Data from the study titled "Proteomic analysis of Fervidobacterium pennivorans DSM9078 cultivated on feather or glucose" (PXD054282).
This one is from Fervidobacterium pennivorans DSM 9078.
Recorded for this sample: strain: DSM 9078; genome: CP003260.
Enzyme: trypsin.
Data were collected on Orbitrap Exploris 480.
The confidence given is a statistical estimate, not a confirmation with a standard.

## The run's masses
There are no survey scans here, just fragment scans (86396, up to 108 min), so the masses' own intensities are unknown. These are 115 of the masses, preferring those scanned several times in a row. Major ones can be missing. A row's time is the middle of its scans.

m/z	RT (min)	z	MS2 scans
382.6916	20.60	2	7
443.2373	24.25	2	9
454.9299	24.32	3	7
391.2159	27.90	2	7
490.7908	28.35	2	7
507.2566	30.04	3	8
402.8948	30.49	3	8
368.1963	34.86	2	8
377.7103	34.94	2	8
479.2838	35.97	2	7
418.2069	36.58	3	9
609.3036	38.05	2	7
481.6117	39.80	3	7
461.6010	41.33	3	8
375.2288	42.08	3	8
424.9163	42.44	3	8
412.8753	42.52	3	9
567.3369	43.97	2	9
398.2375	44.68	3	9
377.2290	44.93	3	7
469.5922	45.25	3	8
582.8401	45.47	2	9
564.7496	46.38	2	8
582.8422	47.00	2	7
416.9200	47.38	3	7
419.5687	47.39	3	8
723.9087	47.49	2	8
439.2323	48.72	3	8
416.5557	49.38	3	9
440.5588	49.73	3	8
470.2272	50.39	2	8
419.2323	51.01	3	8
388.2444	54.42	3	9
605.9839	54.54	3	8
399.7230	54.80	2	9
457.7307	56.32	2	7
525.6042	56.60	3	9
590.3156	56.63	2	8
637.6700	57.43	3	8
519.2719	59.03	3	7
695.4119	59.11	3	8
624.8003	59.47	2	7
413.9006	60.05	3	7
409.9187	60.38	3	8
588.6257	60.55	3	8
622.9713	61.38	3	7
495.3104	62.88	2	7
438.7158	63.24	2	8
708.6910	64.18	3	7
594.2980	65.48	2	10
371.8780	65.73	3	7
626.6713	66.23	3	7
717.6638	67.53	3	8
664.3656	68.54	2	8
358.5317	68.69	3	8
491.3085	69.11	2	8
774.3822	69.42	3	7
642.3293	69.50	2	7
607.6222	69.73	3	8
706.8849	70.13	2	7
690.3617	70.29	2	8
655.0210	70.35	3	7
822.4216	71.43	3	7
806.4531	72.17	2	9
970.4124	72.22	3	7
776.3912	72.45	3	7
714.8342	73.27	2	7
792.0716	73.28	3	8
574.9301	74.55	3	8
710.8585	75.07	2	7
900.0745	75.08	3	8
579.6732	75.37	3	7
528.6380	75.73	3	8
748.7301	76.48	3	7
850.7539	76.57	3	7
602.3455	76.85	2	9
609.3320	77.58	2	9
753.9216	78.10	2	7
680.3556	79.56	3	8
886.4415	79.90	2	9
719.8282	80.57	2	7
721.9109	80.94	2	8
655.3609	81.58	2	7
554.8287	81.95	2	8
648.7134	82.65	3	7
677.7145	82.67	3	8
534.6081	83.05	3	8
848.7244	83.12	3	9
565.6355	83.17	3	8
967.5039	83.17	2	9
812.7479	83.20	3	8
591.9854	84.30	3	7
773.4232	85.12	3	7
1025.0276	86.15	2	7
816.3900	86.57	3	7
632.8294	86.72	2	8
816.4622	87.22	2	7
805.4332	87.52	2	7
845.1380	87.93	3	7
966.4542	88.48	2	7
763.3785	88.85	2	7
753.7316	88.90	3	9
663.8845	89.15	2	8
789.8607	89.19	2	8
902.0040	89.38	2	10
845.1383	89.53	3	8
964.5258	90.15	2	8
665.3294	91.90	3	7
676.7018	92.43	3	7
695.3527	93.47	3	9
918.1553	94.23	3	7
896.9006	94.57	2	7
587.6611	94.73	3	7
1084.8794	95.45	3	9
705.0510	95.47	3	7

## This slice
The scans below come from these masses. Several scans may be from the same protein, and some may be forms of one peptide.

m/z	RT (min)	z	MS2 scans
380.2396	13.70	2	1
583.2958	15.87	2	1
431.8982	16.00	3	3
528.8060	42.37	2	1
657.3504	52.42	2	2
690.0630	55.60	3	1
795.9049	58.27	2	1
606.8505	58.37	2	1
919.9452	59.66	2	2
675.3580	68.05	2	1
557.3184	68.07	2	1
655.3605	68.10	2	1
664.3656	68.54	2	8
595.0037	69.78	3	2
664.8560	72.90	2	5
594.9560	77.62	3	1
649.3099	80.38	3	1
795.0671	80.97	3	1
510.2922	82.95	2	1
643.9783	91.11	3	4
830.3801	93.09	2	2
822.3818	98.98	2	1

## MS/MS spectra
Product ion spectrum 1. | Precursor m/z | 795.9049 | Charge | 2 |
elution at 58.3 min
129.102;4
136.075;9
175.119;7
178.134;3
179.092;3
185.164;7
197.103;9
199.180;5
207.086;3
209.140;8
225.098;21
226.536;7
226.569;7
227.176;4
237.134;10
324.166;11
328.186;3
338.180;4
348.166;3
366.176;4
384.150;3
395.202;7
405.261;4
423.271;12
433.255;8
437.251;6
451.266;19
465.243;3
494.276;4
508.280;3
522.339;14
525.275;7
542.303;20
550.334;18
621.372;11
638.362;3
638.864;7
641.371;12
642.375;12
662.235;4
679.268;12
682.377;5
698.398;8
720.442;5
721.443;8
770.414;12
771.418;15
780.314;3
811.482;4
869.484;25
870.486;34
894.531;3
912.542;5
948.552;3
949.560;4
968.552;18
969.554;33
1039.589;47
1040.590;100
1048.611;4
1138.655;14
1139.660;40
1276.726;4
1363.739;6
Suggested sequence: LVDEKILTPGDNYN
Estimated confidence: 60%
Peak annotations:
ion	m/z
y6	679.268
y7 +T	780.314
b3 +LVD	328.186
b6 +EKI	698.398
b7 +L	811.482
b8 +T	912.542
y6-NH3	662.235
b8-H2O	894.531
b10-H2O	1048.611
a2	185.164
imm Y	136.075

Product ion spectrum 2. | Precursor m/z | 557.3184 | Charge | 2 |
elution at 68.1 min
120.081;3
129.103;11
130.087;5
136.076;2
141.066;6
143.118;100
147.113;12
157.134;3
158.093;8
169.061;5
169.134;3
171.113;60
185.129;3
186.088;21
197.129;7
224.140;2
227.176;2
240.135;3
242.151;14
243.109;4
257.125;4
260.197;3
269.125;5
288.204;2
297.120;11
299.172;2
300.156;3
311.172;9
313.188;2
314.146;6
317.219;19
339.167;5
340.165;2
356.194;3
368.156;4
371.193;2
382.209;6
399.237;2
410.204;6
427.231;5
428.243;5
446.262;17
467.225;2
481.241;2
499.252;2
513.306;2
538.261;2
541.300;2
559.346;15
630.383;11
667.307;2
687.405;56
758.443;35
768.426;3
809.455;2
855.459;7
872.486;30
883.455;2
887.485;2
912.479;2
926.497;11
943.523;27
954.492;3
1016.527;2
Suggested sequence: GLANAGAIEGLK
Estimated confidence: 99%
Peak annotations:
ion	m/z
y1 +K	147.113
y2 +L	260.197
y3 +G	317.219
y4 +E	446.262
y5 +I	559.346
y6 +A	630.383
y7 +G	687.405
y8 +A	758.443
y9 +N	872.486
y10 +A	943.523
b2 +GL	171.113
b3 +A	242.151
b4 +N	356.194
b5 +A	427.231
y1-H2O	129.103
y1-NH3	130.087
y9-NH3	855.459
y10-NH3	926.497
b3-H2O	224.140
b4-NH3	339.167
b5-NH3	410.204
b6-NH3	467.225
b7-NH3	538.261
a2	143.118
a5	399.237
int(LA-CO)	157.134
int(AN-CO)	158.093
int(LA)	185.129
int(AN)	186.088
int(NAG)	243.109
int(ANA)	257.125
int(LAN)	299.172
int(IEG)	300.156
int(AGAI)	313.188
int(ANAG)	314.146
int(GAIE)	371.193

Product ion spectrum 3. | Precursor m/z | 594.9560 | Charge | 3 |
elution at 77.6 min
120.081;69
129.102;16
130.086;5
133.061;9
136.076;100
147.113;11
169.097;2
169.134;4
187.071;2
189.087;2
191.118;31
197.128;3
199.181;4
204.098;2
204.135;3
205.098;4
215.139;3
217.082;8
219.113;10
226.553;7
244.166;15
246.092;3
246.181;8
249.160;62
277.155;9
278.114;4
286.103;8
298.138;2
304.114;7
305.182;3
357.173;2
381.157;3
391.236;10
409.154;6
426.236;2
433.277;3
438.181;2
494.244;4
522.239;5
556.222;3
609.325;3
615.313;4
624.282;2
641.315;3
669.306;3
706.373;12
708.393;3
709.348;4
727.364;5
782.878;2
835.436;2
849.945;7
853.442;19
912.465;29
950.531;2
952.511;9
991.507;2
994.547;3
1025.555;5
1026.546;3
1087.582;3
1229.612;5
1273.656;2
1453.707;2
Suggested sequence: AFFGMGGYVFGTDKTGK
Estimated confidence: 99%
Peak annotations:
ion	m/z
y1 +K	147.113
y2 +G	204.135
y3 +T	305.182
y4 +K	433.277
y7 +GTD	706.373
y8 +F	853.442
y9 +V	952.511
y12 +GGY	1229.612
y12^2	615.313
y14^2 +GM	709.348
y15^2 +F	782.878
b2 +AF	219.113
y1-H2O	129.102
y1-NH3	130.086
y8-H2O	835.436
a2	191.118
int(TD-CO)	189.087
int(FG)	205.098
int(TD)	217.082
int(GMG)	246.092
int(GGY)	278.114
int(MGGY)	409.154
imm F	120.081
imm Y	136.076

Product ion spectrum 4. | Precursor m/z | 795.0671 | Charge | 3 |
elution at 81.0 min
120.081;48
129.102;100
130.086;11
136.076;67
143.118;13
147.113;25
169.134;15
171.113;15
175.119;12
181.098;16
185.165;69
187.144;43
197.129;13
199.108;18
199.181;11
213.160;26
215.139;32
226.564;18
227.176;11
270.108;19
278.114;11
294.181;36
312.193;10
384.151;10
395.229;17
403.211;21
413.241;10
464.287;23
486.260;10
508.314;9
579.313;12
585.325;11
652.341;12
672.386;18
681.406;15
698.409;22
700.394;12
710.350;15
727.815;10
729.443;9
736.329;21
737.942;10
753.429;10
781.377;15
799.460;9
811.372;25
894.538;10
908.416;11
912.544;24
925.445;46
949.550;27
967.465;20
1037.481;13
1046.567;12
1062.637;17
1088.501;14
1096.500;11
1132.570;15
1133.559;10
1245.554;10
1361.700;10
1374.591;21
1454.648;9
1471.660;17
Suggested sequence: LVDEKILTPGDNYNTMDGLFK
Estimated confidence: 98%
Peak annotations:
ion	m/z
y1 +K	147.113
y2 +F	294.181
y4 +GL	464.287
y5 +D	579.313
y6 +M	710.350
y8 +NT	925.445
y9 +Y	1088.501
y12 +GDN	1374.591
y13 +P	1471.660
y13^2	736.329
b2 +LV	213.160
b5 +DEK	585.325
b6 +I	698.409
b8 +LT	912.544
y1-H2O	129.102
y1-NH3	130.086
y8-NH3	908.416
y13-NH3^2	727.815
b8-H2O	894.538
a2	185.165
int(GL-CO)	143.118
int(GL)	171.113
int(TP-H2O)	181.098
int(LT-CO)	187.144
int(LT-H2O)	197.129
int(TP)	199.108
int(IL-CO)	199.181
int(LT)	215.139
int(IL)	227.176
int(PGD)	270.108
int(NY)	278.114
int(LTP)	312.193
int(PGDN)	384.151
int(DEKI)	486.260
imm F	120.081
imm Y	136.076

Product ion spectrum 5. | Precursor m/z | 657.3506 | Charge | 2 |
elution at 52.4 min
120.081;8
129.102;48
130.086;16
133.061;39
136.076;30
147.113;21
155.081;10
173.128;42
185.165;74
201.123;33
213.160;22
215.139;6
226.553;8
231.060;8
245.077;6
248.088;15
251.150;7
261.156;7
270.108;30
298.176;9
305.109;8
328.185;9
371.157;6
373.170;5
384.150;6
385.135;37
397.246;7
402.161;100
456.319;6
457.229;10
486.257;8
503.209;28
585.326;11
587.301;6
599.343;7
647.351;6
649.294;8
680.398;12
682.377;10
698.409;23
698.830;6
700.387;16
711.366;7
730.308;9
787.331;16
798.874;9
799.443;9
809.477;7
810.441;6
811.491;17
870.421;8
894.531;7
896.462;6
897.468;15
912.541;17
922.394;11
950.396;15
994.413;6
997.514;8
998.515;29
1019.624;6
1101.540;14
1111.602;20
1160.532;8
Against scan 4, the neutral mass is about 1069.49 Da lighter. The peaks in common include scan 4's b2, b5, b6 and b8. Moved by the same mass: scan 4's y13 to 402.161 (y4 here).
Suggested sequence: LVDEKILTPGDN
Estimated confidence: 99%
Peak annotations:
ion	m/z
y1 +N	133.061
y2 +D	248.088
y3 +G	305.109
y4 +P	402.161
y5 +T	503.209
y10	1101.540
b2 +LV	213.160
b3 +D	328.185
b4 +E	457.229
b5 +K	585.326
b6 +I	698.409
b7 +L	811.491
b8 +T	912.541
y2-NH3	231.060
y4-H2O	384.150
y4-NH3	385.135
y7-H2O	711.366
b6-H2O	680.398
b7-H2O^2	397.246
b8-H2O	894.531
a2	185.165
int(PG)	155.081
int(LT)	215.139
int(DE)	245.077
int(PGD)	270.108
int(TPGD)	371.157
int(DEK)	373.170
int(KILT)	456.319
int(DEKI)	486.257

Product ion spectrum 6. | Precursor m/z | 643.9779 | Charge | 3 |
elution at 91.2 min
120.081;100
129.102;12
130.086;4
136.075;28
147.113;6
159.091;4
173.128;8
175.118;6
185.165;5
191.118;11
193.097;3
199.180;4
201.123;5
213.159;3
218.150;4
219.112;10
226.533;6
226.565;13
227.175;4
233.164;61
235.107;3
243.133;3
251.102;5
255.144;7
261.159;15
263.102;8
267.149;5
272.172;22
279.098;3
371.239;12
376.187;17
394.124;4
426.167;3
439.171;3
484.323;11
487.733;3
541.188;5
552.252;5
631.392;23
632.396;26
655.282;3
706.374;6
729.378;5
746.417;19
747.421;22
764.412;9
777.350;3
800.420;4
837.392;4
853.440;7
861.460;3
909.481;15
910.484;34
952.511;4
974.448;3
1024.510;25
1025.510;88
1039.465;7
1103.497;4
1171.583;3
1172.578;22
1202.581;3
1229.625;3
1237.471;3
Against scan 3, the neutral mass is about 147.07 Da heavier. Shared peaks include that scan's y1, y7, y8, y9 and y12.
Suggested sequence: FAFFGMGGYVFGTDKTGK
Estimated confidence: 90%
Peak annotations:
ion	m/z
y1 +K	147.113
y7	706.374
y8 +F	853.440
y9 +V	952.511
y11 +GY	1172.578
y12 +G	1229.625
b2 +FA	219.112
y1-H2O	129.102
y1-NH3	130.086
b5-H2O	552.252
a2	191.118
imm F	120.081
imm Y	136.075

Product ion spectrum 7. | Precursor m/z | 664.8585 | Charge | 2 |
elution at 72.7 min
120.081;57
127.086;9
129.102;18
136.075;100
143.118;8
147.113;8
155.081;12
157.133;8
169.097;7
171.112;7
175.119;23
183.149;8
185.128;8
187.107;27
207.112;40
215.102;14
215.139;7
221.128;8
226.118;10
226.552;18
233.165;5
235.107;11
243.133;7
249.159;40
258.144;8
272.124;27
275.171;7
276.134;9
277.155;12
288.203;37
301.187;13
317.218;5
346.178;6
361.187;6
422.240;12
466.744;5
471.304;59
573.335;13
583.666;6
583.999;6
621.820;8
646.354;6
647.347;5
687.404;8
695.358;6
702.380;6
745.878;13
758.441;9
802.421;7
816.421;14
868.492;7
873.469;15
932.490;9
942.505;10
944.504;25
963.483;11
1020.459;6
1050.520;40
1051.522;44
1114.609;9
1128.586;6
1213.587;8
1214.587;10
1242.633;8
Against scan 2, this peptide measures about 215.08 Da heavier. Recurring here: that scan's y1, y3, y7 and y8.
Suggested sequence: DVGLAN[Deamidated]AGAIEGLK
Estimated confidence: 99%
Peak annotations:
ion	m/z
y1 +K	147.113
y3 +GL	317.218
y7	687.404
y8 +A	758.441
y9 +N[Deamidated]	873.469
y10 +A	944.504
y12 +GL	1114.609
b2 +DV	215.102
b3 +G	272.124
y1-H2O	129.102
a2	187.107

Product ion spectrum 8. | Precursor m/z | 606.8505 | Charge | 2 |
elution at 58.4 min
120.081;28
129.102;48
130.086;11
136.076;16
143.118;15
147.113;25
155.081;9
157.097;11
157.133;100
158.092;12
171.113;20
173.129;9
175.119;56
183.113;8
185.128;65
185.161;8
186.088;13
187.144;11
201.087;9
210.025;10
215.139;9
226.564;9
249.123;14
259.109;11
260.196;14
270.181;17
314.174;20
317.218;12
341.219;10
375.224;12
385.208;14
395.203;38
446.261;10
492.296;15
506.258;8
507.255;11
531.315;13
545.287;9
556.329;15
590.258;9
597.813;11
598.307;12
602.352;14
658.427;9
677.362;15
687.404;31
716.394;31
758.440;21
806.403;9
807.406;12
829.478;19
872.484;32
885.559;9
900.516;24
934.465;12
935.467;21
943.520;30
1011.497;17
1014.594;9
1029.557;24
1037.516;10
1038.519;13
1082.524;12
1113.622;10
Relative to scan 2, this peptide measures about 99.06 Da heavier. The peaks in common include that scan's y1, y2, y3, y4, y7, y8, y9 and y10. Moved by the same mass: that scan's b2 to 270.181 (b3 here), b3 to 341.219 (b4 here).
Suggested sequence: VGLANAGAIEGLK
Estimated confidence: 99%
Peak annotations:
ion	m/z
y1 +K	147.113
y2 +L	260.196
y3 +G	317.218
y4 +E	446.261
y7 +GAI	687.404
y8 +A	758.440
y9 +N	872.484
y10 +A	943.520
y12 +GL	1113.622
b2 +VG	157.097
b3 +L	270.181
b4 +A	341.219
y1-NH3	130.086
a2	129.102
int(AIE)	314.174

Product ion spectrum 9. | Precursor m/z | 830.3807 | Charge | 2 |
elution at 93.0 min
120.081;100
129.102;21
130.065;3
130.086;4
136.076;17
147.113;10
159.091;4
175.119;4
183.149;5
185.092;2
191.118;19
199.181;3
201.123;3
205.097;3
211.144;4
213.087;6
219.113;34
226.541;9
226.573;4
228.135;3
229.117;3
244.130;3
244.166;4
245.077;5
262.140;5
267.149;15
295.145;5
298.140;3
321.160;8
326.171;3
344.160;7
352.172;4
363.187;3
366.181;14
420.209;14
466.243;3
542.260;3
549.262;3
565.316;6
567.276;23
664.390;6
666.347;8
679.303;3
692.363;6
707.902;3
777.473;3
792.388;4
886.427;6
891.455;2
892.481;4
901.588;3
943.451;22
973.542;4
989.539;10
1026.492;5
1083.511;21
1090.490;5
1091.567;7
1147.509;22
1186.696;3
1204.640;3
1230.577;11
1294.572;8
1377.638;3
Suggested sequence: FAFFGM[Oxidation]GGYVFGTDK
Estimated confidence: 99%
Peak annotations:
ion	m/z
y1 +K	147.113
y2 +D	262.140
y3 +T	363.187
y4 +G	420.209
y5 +F	567.276
y6 +V	666.347
y8 +GY	886.427
y9 +G	943.451
y10 +M[Oxidation]	1090.490
y11 +G	1147.509
y12 +F	1294.572
b2 +FA	219.113
b3 +F	366.181
y1-H2O	129.102
y1-NH3	130.086
y2-H2O	244.130
y5-H2O	549.262
y10-CH4SO	1026.492
y11-CH4SO	1083.511
y12-CH4SO	1230.577
y13-CH4SO	1377.638
a2	191.118
int(FG)	205.097
int(FF-CO)	267.149
int(FF)	295.145
imm F	120.081
imm Y	136.076

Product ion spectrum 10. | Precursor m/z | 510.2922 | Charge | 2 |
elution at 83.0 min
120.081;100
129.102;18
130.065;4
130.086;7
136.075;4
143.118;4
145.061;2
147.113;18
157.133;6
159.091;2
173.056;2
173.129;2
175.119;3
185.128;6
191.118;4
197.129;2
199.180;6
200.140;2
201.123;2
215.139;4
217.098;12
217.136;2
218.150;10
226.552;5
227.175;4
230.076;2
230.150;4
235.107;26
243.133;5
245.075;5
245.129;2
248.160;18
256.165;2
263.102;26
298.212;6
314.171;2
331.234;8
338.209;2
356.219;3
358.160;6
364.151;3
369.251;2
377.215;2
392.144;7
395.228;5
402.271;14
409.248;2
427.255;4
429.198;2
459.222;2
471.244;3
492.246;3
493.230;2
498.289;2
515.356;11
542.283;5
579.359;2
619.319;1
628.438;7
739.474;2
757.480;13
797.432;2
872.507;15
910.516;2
Suggested sequence: FDELIALAK
Estimated confidence: 99%
Peak annotations:
ion	m/z
y1 +K	147.113
y2 +A	218.150
y3 +L	331.234
y4 +A	402.271
y5 +I	515.356
y6 +L	628.438
y7 +E	757.480
y8 +D	872.507
b2 +FD	263.102
b3 +E	392.144
y1-H2O	129.102
y1-NH3	130.086
y2-H2O	200.140
y2-NH3	201.123
y7-H2O	739.474
a2	235.107
a3	364.151
int(IA-CO)	157.133
int(IA)	185.128
int(LI-CO)	199.180
int(EL-CO)	215.139
int(LI)	227.175
int(EL)	243.133
int(DE)	245.075
int(ALA)	256.165
int(LIA)	298.212
int(ELI-H2O)	338.209
int(ELI)	356.219
int(DEL)	358.160
int(IALA)	369.251
int(ELIA)	427.255
int(DELI)	471.244
imm F	120.081

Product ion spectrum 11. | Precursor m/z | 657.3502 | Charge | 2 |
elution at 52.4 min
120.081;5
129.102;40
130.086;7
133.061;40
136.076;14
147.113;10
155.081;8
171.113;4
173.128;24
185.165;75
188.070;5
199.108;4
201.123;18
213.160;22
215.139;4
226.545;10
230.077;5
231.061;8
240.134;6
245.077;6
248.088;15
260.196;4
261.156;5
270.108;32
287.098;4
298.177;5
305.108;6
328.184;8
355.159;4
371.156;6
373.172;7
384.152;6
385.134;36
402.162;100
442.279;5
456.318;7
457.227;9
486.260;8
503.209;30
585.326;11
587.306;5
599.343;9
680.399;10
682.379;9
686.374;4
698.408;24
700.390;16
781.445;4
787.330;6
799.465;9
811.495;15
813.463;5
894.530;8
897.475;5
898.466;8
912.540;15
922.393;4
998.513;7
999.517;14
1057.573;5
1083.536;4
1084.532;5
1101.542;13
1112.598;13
Same precursor as scan 5 and at about the same time. Recurring here: that scan's b7, b8, y1, y2, y3, y4, y5 and y10.
Suggested sequence: LVDEKILTPGDN
Estimated confidence: 99%
Peak annotations:
ion	m/z
y1 +N	133.061
y2 +D	248.088
y3 +G	305.108
y4 +P	402.162
y5 +T	503.209
y10	1101.542
b2 +LV	213.160
b3 +D	328.184
b4 +E	457.227
b5 +K	585.326
b6 +I	698.408
b7 +L	811.495
b8 +T	912.540
y2-H2O	230.077
y2-NH3	231.061
y3-H2O	287.098
y4-H2O	384.152
y4-NH3	385.134
y10-H2O	1083.536
b6-H2O	680.399
b8-H2O	894.530
a2	185.165
int(PG)	155.081
int(TP-CO)	171.113
int(TP)	199.108
int(LT)	215.139
int(DE)	245.077
int(PGD)	270.108
int(DEK-H2O)	355.159
int(TPGD)	371.156
int(DEK)	373.172
int(KILT)	456.318
y10-H2O isotope	1084.532

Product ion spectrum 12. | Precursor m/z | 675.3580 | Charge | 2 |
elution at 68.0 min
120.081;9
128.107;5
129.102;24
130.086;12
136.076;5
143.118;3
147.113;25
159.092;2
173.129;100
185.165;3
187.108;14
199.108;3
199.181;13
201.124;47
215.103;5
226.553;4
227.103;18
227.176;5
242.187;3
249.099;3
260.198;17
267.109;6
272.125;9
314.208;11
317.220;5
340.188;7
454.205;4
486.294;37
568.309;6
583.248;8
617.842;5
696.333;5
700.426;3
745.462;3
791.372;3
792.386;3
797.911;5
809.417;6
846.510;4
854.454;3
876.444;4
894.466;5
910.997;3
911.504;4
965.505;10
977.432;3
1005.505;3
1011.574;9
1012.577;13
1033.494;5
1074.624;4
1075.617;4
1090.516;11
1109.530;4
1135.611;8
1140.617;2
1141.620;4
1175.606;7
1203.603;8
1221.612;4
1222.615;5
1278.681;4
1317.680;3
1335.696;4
Relative to scan 7, the neutral mass is about 21.00 Da heavier. Shared peaks include that scan's b2, b3, y1 and y3. Moved by the same mass: scan 7's y9 to 894.466, y10 to 965.505, y12 to 1135.611.
Suggested sequence: DVGLANAGAIEGLK + a sodium ion in place of a proton (+21.982 Da) (site open)
Estimated confidence: 90%
Peak annotations:
ion	m/z
y1 +K	147.113
y2 +L	260.198
y3 +G	317.220
y9	894.466
y10 +A	965.505
y12 +GL	1135.611
y12^2	568.309
y13^2 +V	617.842
b2 +DV	215.103
b3 +G	272.125
b11	1033.494
b12 +G	1090.516
b13 +L	1203.603
y1-H2O	129.102
y1-NH3	130.086
y2-H2O	242.187
a2	187.108
a11	1005.505
a13	1175.606

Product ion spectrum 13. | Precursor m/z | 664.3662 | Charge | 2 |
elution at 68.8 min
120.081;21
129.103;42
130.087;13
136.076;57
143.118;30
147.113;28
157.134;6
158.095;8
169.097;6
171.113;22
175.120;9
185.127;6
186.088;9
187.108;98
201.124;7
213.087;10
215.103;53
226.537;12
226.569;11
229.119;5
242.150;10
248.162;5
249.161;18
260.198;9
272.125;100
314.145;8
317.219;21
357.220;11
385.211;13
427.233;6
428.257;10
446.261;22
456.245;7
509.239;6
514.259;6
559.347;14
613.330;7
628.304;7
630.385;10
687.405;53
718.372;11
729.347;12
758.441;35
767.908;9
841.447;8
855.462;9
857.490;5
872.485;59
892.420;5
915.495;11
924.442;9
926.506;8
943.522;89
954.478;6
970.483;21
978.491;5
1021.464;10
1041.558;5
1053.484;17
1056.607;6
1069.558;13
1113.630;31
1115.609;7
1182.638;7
Relative to scan 7, the neutral mass is about 0.98 Da lighter. Shared peaks include scan 7's b2, b3, y1, y3, y7 and y8. Moved by the same mass: that scan's y9 to 872.485, y10 to 943.522, y12 to 1113.630.
Suggested sequence: DVGLANAGAIEGLK
Estimated confidence: 99%
Peak annotations:
ion	m/z
y1 +K	147.113
y2 +L	260.198
y3 +G	317.219
y4 +E	446.261
y5 +I	559.347
y6 +A	630.385
y7 +G	687.405
y8 +A	758.441
y9 +N	872.485
y10 +A	943.522
y11 +L	1056.607
y12 +G	1113.630
b2 +DV	215.103
b3 +G	272.125
b4 +L	385.211
b5 +A	456.245
y1-H2O	129.103
y1-NH3	130.087
y9-NH3	855.462
a2	187.108
int(GL-CO)	143.118
int(LA-CO)	157.134
int(GL)	171.113
int(LA)	185.127
int(AN)	186.088
int(GLA)	242.150
int(ANAG)	314.145

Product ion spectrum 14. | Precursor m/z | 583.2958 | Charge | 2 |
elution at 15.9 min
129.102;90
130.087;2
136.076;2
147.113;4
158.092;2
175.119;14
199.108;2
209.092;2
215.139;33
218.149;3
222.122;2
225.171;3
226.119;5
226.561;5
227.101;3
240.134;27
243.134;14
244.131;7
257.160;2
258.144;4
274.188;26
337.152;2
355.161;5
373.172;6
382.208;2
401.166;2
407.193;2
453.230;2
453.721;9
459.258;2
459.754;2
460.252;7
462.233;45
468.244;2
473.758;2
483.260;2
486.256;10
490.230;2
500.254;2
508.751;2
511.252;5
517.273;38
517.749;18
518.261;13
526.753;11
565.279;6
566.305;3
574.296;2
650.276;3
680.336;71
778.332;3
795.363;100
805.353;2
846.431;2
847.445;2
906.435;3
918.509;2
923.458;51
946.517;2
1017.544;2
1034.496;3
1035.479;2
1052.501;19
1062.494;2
Suggested sequence: IEKDYGGEVR
Estimated confidence: 99%
Peak annotations:
ion	m/z
y1 +R	175.119
y2 +V	274.188
y4 +GE	460.252
y5 +G	517.273
y6 +Y	680.336
y7 +D	795.363
y8 +K	923.458
y8^2	462.233
y9 +E	1052.501
y9^2	526.753
b2 +IE	243.134
b4 +KD	486.256
y1-NH3	158.092
y2-NH3	257.160
y7-NH3	778.332
y8-NH3	906.435
y8-H2O^2	453.230
y8-NH3^2	453.721
y9-H2O	1034.496
y9-NH3	1035.479
y9-H2O^2	517.749
b4-H2O	468.244
a2	215.139
parent-H2O^2	574.296
int(EK-H2O)	240.134
int(KD)	244.131
int(EK)	258.144
int(EKD-H2O)	355.161
int(EKD)	373.172
int(KDY)	407.193
imm Y	136.076

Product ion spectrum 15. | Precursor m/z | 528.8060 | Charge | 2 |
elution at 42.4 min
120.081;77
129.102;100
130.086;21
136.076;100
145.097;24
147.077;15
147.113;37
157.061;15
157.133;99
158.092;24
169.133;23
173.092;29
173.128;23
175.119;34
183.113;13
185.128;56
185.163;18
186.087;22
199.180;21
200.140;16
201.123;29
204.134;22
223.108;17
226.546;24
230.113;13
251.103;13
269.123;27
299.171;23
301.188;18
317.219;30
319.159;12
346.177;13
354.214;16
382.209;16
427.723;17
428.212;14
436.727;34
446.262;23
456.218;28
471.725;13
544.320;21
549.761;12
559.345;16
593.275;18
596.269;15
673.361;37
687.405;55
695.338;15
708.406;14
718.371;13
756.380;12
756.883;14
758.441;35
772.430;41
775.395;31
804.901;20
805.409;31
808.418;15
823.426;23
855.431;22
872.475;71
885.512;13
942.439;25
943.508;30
Compared with scan 2, the neutral mass is about 57.02 Da lighter. Shared peaks include that scan's y1, y3, y4, y5, y7 and y8. Moved by the same mass: scan 2's b3 to 185.128 (b2 here), b4 to 299.171 (b3 here).
Suggested sequence: LANAGAIEGLK
Estimated confidence: 99%
Peak annotations:
ion	m/z
y1 +K	147.113
y3 +GL	317.219
y4 +E	446.262
y5 +I	559.345
y7 +GA	687.405
y8 +A	758.441
b2 +LA	185.128
b3 +N	299.171
y1-H2O	129.102
y1-NH3	130.086
a2	157.133

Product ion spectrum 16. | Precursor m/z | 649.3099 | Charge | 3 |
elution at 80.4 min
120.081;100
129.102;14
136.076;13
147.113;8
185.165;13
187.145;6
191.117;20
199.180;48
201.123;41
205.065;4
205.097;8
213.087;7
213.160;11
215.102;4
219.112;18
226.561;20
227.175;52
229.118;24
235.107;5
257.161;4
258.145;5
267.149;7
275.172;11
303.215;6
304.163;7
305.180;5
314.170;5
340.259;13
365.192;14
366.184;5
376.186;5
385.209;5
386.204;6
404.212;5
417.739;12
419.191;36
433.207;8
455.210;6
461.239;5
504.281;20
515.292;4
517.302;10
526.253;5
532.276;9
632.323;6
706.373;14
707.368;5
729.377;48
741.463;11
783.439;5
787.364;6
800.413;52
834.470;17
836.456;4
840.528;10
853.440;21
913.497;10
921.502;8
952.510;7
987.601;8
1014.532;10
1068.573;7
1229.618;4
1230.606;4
Against scan 6, this peptide measures about 16.00 Da heavier. The peaks in common include that scan's b2, y1, y7, y8, y9 and y12.
Suggested sequence: FAFFGM[Oxidation]GGYVFGTDKTGK
Estimated confidence: 90%
Peak annotations:
ion	m/z
y1 +K	147.113
y3 +TG	305.180
y7	706.373
y8 +F	853.440
y9 +V	952.510
y12 +GGY	1229.618
b2 +FA	219.112
b3 +F	366.184
y1-H2O	129.102
y6-NH3	632.323
a2	191.117
int(VFG)	304.163
imm F	120.081
imm Y	136.076

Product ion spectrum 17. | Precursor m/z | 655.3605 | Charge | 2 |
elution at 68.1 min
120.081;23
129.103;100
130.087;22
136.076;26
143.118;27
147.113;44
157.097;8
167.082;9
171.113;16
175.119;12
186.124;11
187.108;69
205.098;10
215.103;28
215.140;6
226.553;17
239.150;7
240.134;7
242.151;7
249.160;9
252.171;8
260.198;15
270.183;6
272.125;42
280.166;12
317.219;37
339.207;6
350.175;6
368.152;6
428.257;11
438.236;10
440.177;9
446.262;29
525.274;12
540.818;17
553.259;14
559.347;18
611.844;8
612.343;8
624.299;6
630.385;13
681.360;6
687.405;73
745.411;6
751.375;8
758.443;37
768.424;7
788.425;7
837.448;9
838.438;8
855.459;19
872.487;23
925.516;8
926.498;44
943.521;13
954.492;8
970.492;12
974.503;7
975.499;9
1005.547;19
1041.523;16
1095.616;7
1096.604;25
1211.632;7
Suggested sequence: unknown

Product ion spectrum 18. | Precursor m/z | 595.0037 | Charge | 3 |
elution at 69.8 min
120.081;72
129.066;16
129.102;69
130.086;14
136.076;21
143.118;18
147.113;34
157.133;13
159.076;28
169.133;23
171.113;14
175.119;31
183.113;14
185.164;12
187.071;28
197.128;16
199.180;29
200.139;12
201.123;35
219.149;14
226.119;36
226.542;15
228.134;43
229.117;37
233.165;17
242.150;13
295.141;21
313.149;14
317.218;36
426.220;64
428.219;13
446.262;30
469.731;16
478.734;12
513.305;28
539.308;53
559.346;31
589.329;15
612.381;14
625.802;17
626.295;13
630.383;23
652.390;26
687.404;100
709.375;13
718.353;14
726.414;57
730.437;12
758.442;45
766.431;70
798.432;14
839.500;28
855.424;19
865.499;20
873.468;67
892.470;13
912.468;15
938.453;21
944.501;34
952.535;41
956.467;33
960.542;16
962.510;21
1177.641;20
Compared with scan 7, this peptide measures about 454.29 Da heavier. Recurring here: that scan's y1, y3, y7, y8, y9 and y10. Moved by the same mass: scan 7's b3 to 726.414 (b7 here).
Suggested sequence: INVKDVGLAN[Deamidated]AGAIEGLK
Estimated confidence: 99%
Peak annotations:
ion	m/z
y1 +K	147.113
y3 +GL	317.218
y4 +E	446.262
y5 +I	559.346
y6 +A	630.383
y7 +G	687.404
y8 +A	758.442
y9 +N[Deamidated]	873.468
y10 +A	944.501
b2 +IN	228.134
b7	726.414
b8 +L	839.500
y1-H2O	129.102
y1-NH3	130.086
b4-H2O^2	219.149
a2	200.139
parent-NH3^3	589.329
int(GLA)	242.150

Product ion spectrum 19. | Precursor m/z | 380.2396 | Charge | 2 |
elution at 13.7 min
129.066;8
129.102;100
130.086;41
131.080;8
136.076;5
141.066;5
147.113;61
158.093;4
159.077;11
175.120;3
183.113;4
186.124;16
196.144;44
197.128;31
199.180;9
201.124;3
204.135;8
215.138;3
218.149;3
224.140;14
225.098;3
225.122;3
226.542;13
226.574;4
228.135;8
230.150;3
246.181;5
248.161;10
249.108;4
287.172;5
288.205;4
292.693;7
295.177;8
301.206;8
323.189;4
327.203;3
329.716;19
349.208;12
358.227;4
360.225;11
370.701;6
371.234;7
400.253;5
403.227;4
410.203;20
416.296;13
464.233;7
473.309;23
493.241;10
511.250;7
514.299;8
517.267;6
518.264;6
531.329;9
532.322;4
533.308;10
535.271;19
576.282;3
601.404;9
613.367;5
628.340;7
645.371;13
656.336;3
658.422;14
Suggested sequence: TGKINVK
Estimated confidence: 99%
Peak annotations:
ion	m/z
y1 +K	147.113
y2 +V	246.181
y3 +N	360.225
y4 +I	473.309
y5 +K	601.404
y5^2	301.206
y6 +G	658.422
y6^2	329.716
b2 +TG	159.077
b3 +K	287.172
b4 +I	400.253
b5 +N	514.299
b6 +V	613.367
y1-H2O	129.102
y1-NH3	130.086
y5-NH3^2	292.693
b2-H2O	141.066
a2	131.080
parent-H2O^2	371.234
int(INV)	327.203

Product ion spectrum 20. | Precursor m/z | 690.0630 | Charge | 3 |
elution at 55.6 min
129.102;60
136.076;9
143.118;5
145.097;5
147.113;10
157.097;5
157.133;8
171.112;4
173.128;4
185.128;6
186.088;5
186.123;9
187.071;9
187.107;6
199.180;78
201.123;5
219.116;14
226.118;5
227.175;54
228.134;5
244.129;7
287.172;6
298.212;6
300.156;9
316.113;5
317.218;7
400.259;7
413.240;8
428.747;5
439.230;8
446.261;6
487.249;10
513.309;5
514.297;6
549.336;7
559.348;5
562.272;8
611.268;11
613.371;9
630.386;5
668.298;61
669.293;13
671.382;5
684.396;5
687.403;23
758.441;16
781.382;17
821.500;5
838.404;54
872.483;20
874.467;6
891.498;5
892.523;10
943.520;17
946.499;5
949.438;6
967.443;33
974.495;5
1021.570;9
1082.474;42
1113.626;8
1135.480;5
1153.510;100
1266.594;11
Against scan 13, the neutral mass is about 740.45 Da heavier. Recurring here: scan 13's y4, y5, y6, y7, y8, y9, y10 and y12.
Suggested sequence: TGKINVKDVGLANAGAIEGLK
Estimated confidence: 99%
Peak annotations:
ion	m/z
y1 +K	147.113
y3 +GL	317.218
y4 +E	446.261
y5 +I	559.348
y6 +A	630.386
y7 +G	687.403
y8 +A	758.441
y9 +N	872.483
y10 +A	943.520
y12 +GL	1113.626
b3 +TGK	287.172
b4 +I	400.259
b5 +N	514.297
b6 +V	613.371
b8^2 +KD	428.747
y1-H2O	129.102

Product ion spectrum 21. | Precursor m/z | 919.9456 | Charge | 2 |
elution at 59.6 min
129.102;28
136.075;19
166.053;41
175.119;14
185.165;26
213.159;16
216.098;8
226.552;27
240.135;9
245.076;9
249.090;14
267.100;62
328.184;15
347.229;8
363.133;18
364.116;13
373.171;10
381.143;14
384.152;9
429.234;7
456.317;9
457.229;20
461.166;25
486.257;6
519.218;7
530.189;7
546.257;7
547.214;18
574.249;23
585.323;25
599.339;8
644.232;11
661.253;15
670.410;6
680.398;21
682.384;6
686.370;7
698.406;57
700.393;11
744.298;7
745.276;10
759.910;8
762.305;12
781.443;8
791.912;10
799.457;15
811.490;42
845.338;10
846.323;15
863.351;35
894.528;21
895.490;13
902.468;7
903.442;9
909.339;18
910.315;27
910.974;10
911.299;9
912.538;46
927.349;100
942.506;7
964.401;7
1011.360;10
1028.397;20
Against scan 5, this peptide measures about 525.19 Da heavier. Shared peaks include scan 5's b2, b3, b4, b5, b6, b7 and b8. Shifted by that mass: that scan's y4 to 927.349 (y8 here), y5 to 1028.397 (y9 here).
Suggested sequence: LVDEKILTPGDNYNTM[Oxidation]
Estimated confidence: 99%
Peak annotations:
ion	m/z
y1 +M[Oxidation]	166.053
y2 +T	267.100
y3 +N	381.143
y8	927.349
y9 +T	1028.397
b2 +LV	213.159
b3 +D	328.184
b4 +E	457.229
b5 +K	585.323
b6 +I	698.406
b7 +L	811.490
b8 +T	912.538
y2-H2O	249.090
y3-H2O	363.133
y3-NH3	364.116
y8-CH4SO	863.351
y8-H2O	909.339
y8-NH3	910.315
y9-CH4SO	964.401
b6-H2O	680.398
b8-H2O	894.528
a2	185.165
a4	429.234
a6	670.410
int(NT)	216.098
int(DE)	245.076
int(DEK)	373.171
int(PGDN)	384.152
int(KILT)	456.317
int(DEKI)	486.257
int(PGDNY)	547.214
int(PGDNYN)	661.253
imm Y	136.075

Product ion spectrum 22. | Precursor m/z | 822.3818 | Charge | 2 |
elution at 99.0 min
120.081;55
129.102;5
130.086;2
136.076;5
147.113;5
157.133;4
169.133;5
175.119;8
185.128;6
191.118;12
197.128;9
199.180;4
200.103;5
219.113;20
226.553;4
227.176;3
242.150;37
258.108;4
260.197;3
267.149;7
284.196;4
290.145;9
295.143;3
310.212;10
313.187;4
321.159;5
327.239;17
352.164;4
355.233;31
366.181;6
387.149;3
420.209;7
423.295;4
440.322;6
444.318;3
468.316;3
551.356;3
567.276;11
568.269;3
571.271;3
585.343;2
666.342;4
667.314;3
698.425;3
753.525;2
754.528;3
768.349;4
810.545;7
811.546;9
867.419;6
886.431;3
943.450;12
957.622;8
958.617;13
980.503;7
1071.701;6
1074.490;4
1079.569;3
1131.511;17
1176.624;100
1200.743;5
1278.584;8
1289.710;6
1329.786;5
Against scan 9, this peptide measures about 16.00 Da lighter. Shared peaks include scan 9's b2, b3, y1, y4, y5, y6, y8 and y9. Shifted by that mass: that scan's y10 to 1074.490, y11 to 1131.511, y12 to 1278.584.
Suggested sequence: FAFFGMGGYVFGTDK
Estimated confidence: 99%
Peak annotations:
ion	m/z
y1 +K	147.113
y4 +GTD	420.209
y5 +F	567.276
y6 +V	666.342
y8 +GY	886.431
y9 +G	943.450
y10 +M	1074.490
y11 +G	1131.511
y12 +F	1278.584
b2 +FA	219.113
b3 +F	366.181
y1-H2O	129.102
y1-NH3	130.086
a2	191.118
int(FFG)	352.164
imm F	120.081
imm Y	136.076

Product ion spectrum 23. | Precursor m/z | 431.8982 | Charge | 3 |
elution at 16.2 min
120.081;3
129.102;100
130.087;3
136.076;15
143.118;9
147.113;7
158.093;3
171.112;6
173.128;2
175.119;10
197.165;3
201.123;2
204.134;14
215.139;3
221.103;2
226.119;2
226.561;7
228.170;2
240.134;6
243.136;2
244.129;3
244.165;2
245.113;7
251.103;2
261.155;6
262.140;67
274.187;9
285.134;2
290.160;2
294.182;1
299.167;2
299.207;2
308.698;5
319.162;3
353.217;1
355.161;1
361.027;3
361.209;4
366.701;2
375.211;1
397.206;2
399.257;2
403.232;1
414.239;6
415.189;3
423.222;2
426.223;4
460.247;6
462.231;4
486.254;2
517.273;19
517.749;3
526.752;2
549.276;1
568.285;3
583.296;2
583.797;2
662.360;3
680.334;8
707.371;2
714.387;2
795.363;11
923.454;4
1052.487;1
Compared with scan 14, this peptide measures about 128.10 Da heavier. Shared peaks include scan 14's y4, y5, y6, y7, y8, y8^2, y9 and y9^2.
Suggested sequence: KIEKDYGGEVR
Estimated confidence: 99%
Peak annotations:
ion	m/z
y1 +R	175.119
y2 +V	274.187
y3 +E	403.232
y4 +G	460.247
y5 +G	517.273
y6 +Y	680.334
y7 +D	795.363
y8 +K	923.454
y8^2	462.231
y9 +E	1052.487
y9^2	526.752
y10^2 +I	583.296
y1-NH3	158.093
y9-H2O^2	517.749
b3-H2O	353.217
b5-NH3^2	299.167
parent-NH3^3	426.223
int(IEKD)	486.254
imm Y	136.076
y10^2 isotope	583.797

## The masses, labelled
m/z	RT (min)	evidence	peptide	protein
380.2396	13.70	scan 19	TGKINVK	Maltose-binding periplasmic protein (H9UC51)
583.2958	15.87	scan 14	IEKDYGGEVR	Maltose-binding periplasmic protein (H9UC51)
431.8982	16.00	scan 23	KIEKDYGGEVR	Maltose-binding periplasmic protein (H9UC51)
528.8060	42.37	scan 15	LANAGAIEGLK	Maltose-binding periplasmic protein (H9UC51)
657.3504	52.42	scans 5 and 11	LVDEKILTPGDN	Maltose-binding periplasmic protein (H9UC51)
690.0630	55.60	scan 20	TGKINVKDVGLANAGAIEGLK	Maltose-binding periplasmic protein (H9UC51)
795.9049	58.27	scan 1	LVDEKILTPGDNYN (uncertain)	Maltose-binding periplasmic protein (H9UC51), if the peptide is right
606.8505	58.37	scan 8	VGLANAGAIEGLK	Maltose-binding periplasmic protein (H9UC51)
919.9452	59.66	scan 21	LVDEKILTPGDNYNTM[Oxidation]	Maltose-binding periplasmic protein (H9UC51)
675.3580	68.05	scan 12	DVGLANAGAIEGLK, carrying a sodium ion in place of a proton (+21.982 Da) at an undetermined site	Maltose-binding periplasmic protein (H9UC51)
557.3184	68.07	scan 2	GLANAGAIEGLK	Maltose-binding periplasmic protein (H9UC51)
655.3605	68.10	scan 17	unknown	-
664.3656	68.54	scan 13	DVGLANAGAIEGLK	Maltose-binding periplasmic protein (H9UC51)
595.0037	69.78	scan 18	INVKDVGLAN[Deamidated]AGAIEGLK	Maltose-binding periplasmic protein (H9UC51)
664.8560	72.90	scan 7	DVGLAN[Deamidated]AGAIEGLK	Maltose-binding periplasmic protein (H9UC51)
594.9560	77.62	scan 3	AFFGMGGYVFGTDKTGK	Maltose-binding periplasmic protein (H9UC51)
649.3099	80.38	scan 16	FAFFGM[Oxidation]GGYVFGTDKTGK	Maltose-binding periplasmic protein (H9UC51)
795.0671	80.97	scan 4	LVDEKILTPGDNYNTMDGLFK	Maltose-binding periplasmic protein (H9UC51)
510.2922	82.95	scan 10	FDELIALAK	Maltose-binding periplasmic protein (H9UC51)
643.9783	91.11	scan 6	FAFFGMGGYVFGTDKTGK	Maltose-binding periplasmic protein (H9UC51)
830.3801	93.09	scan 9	FAFFGM[Oxidation]GGYVFGTDK	Maltose-binding periplasmic protein (H9UC51)
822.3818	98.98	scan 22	FAFFGMGGYVFGTDK	Maltose-binding periplasmic protein (H9UC51)

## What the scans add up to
- Scans 2, 3, 4, 5, 6, 7, 8, 9, 10, 11, 12, 13, 14, 15, 16, 18, 19, 20, 21, 22 and 23: 16 peptides of Maltose-binding periplasmic protein (Ferpe_0984, H9UC51). These scans cover residues 145-164, 178-213 and 218-238 of its 395 residues. Scan 1 may belong here too.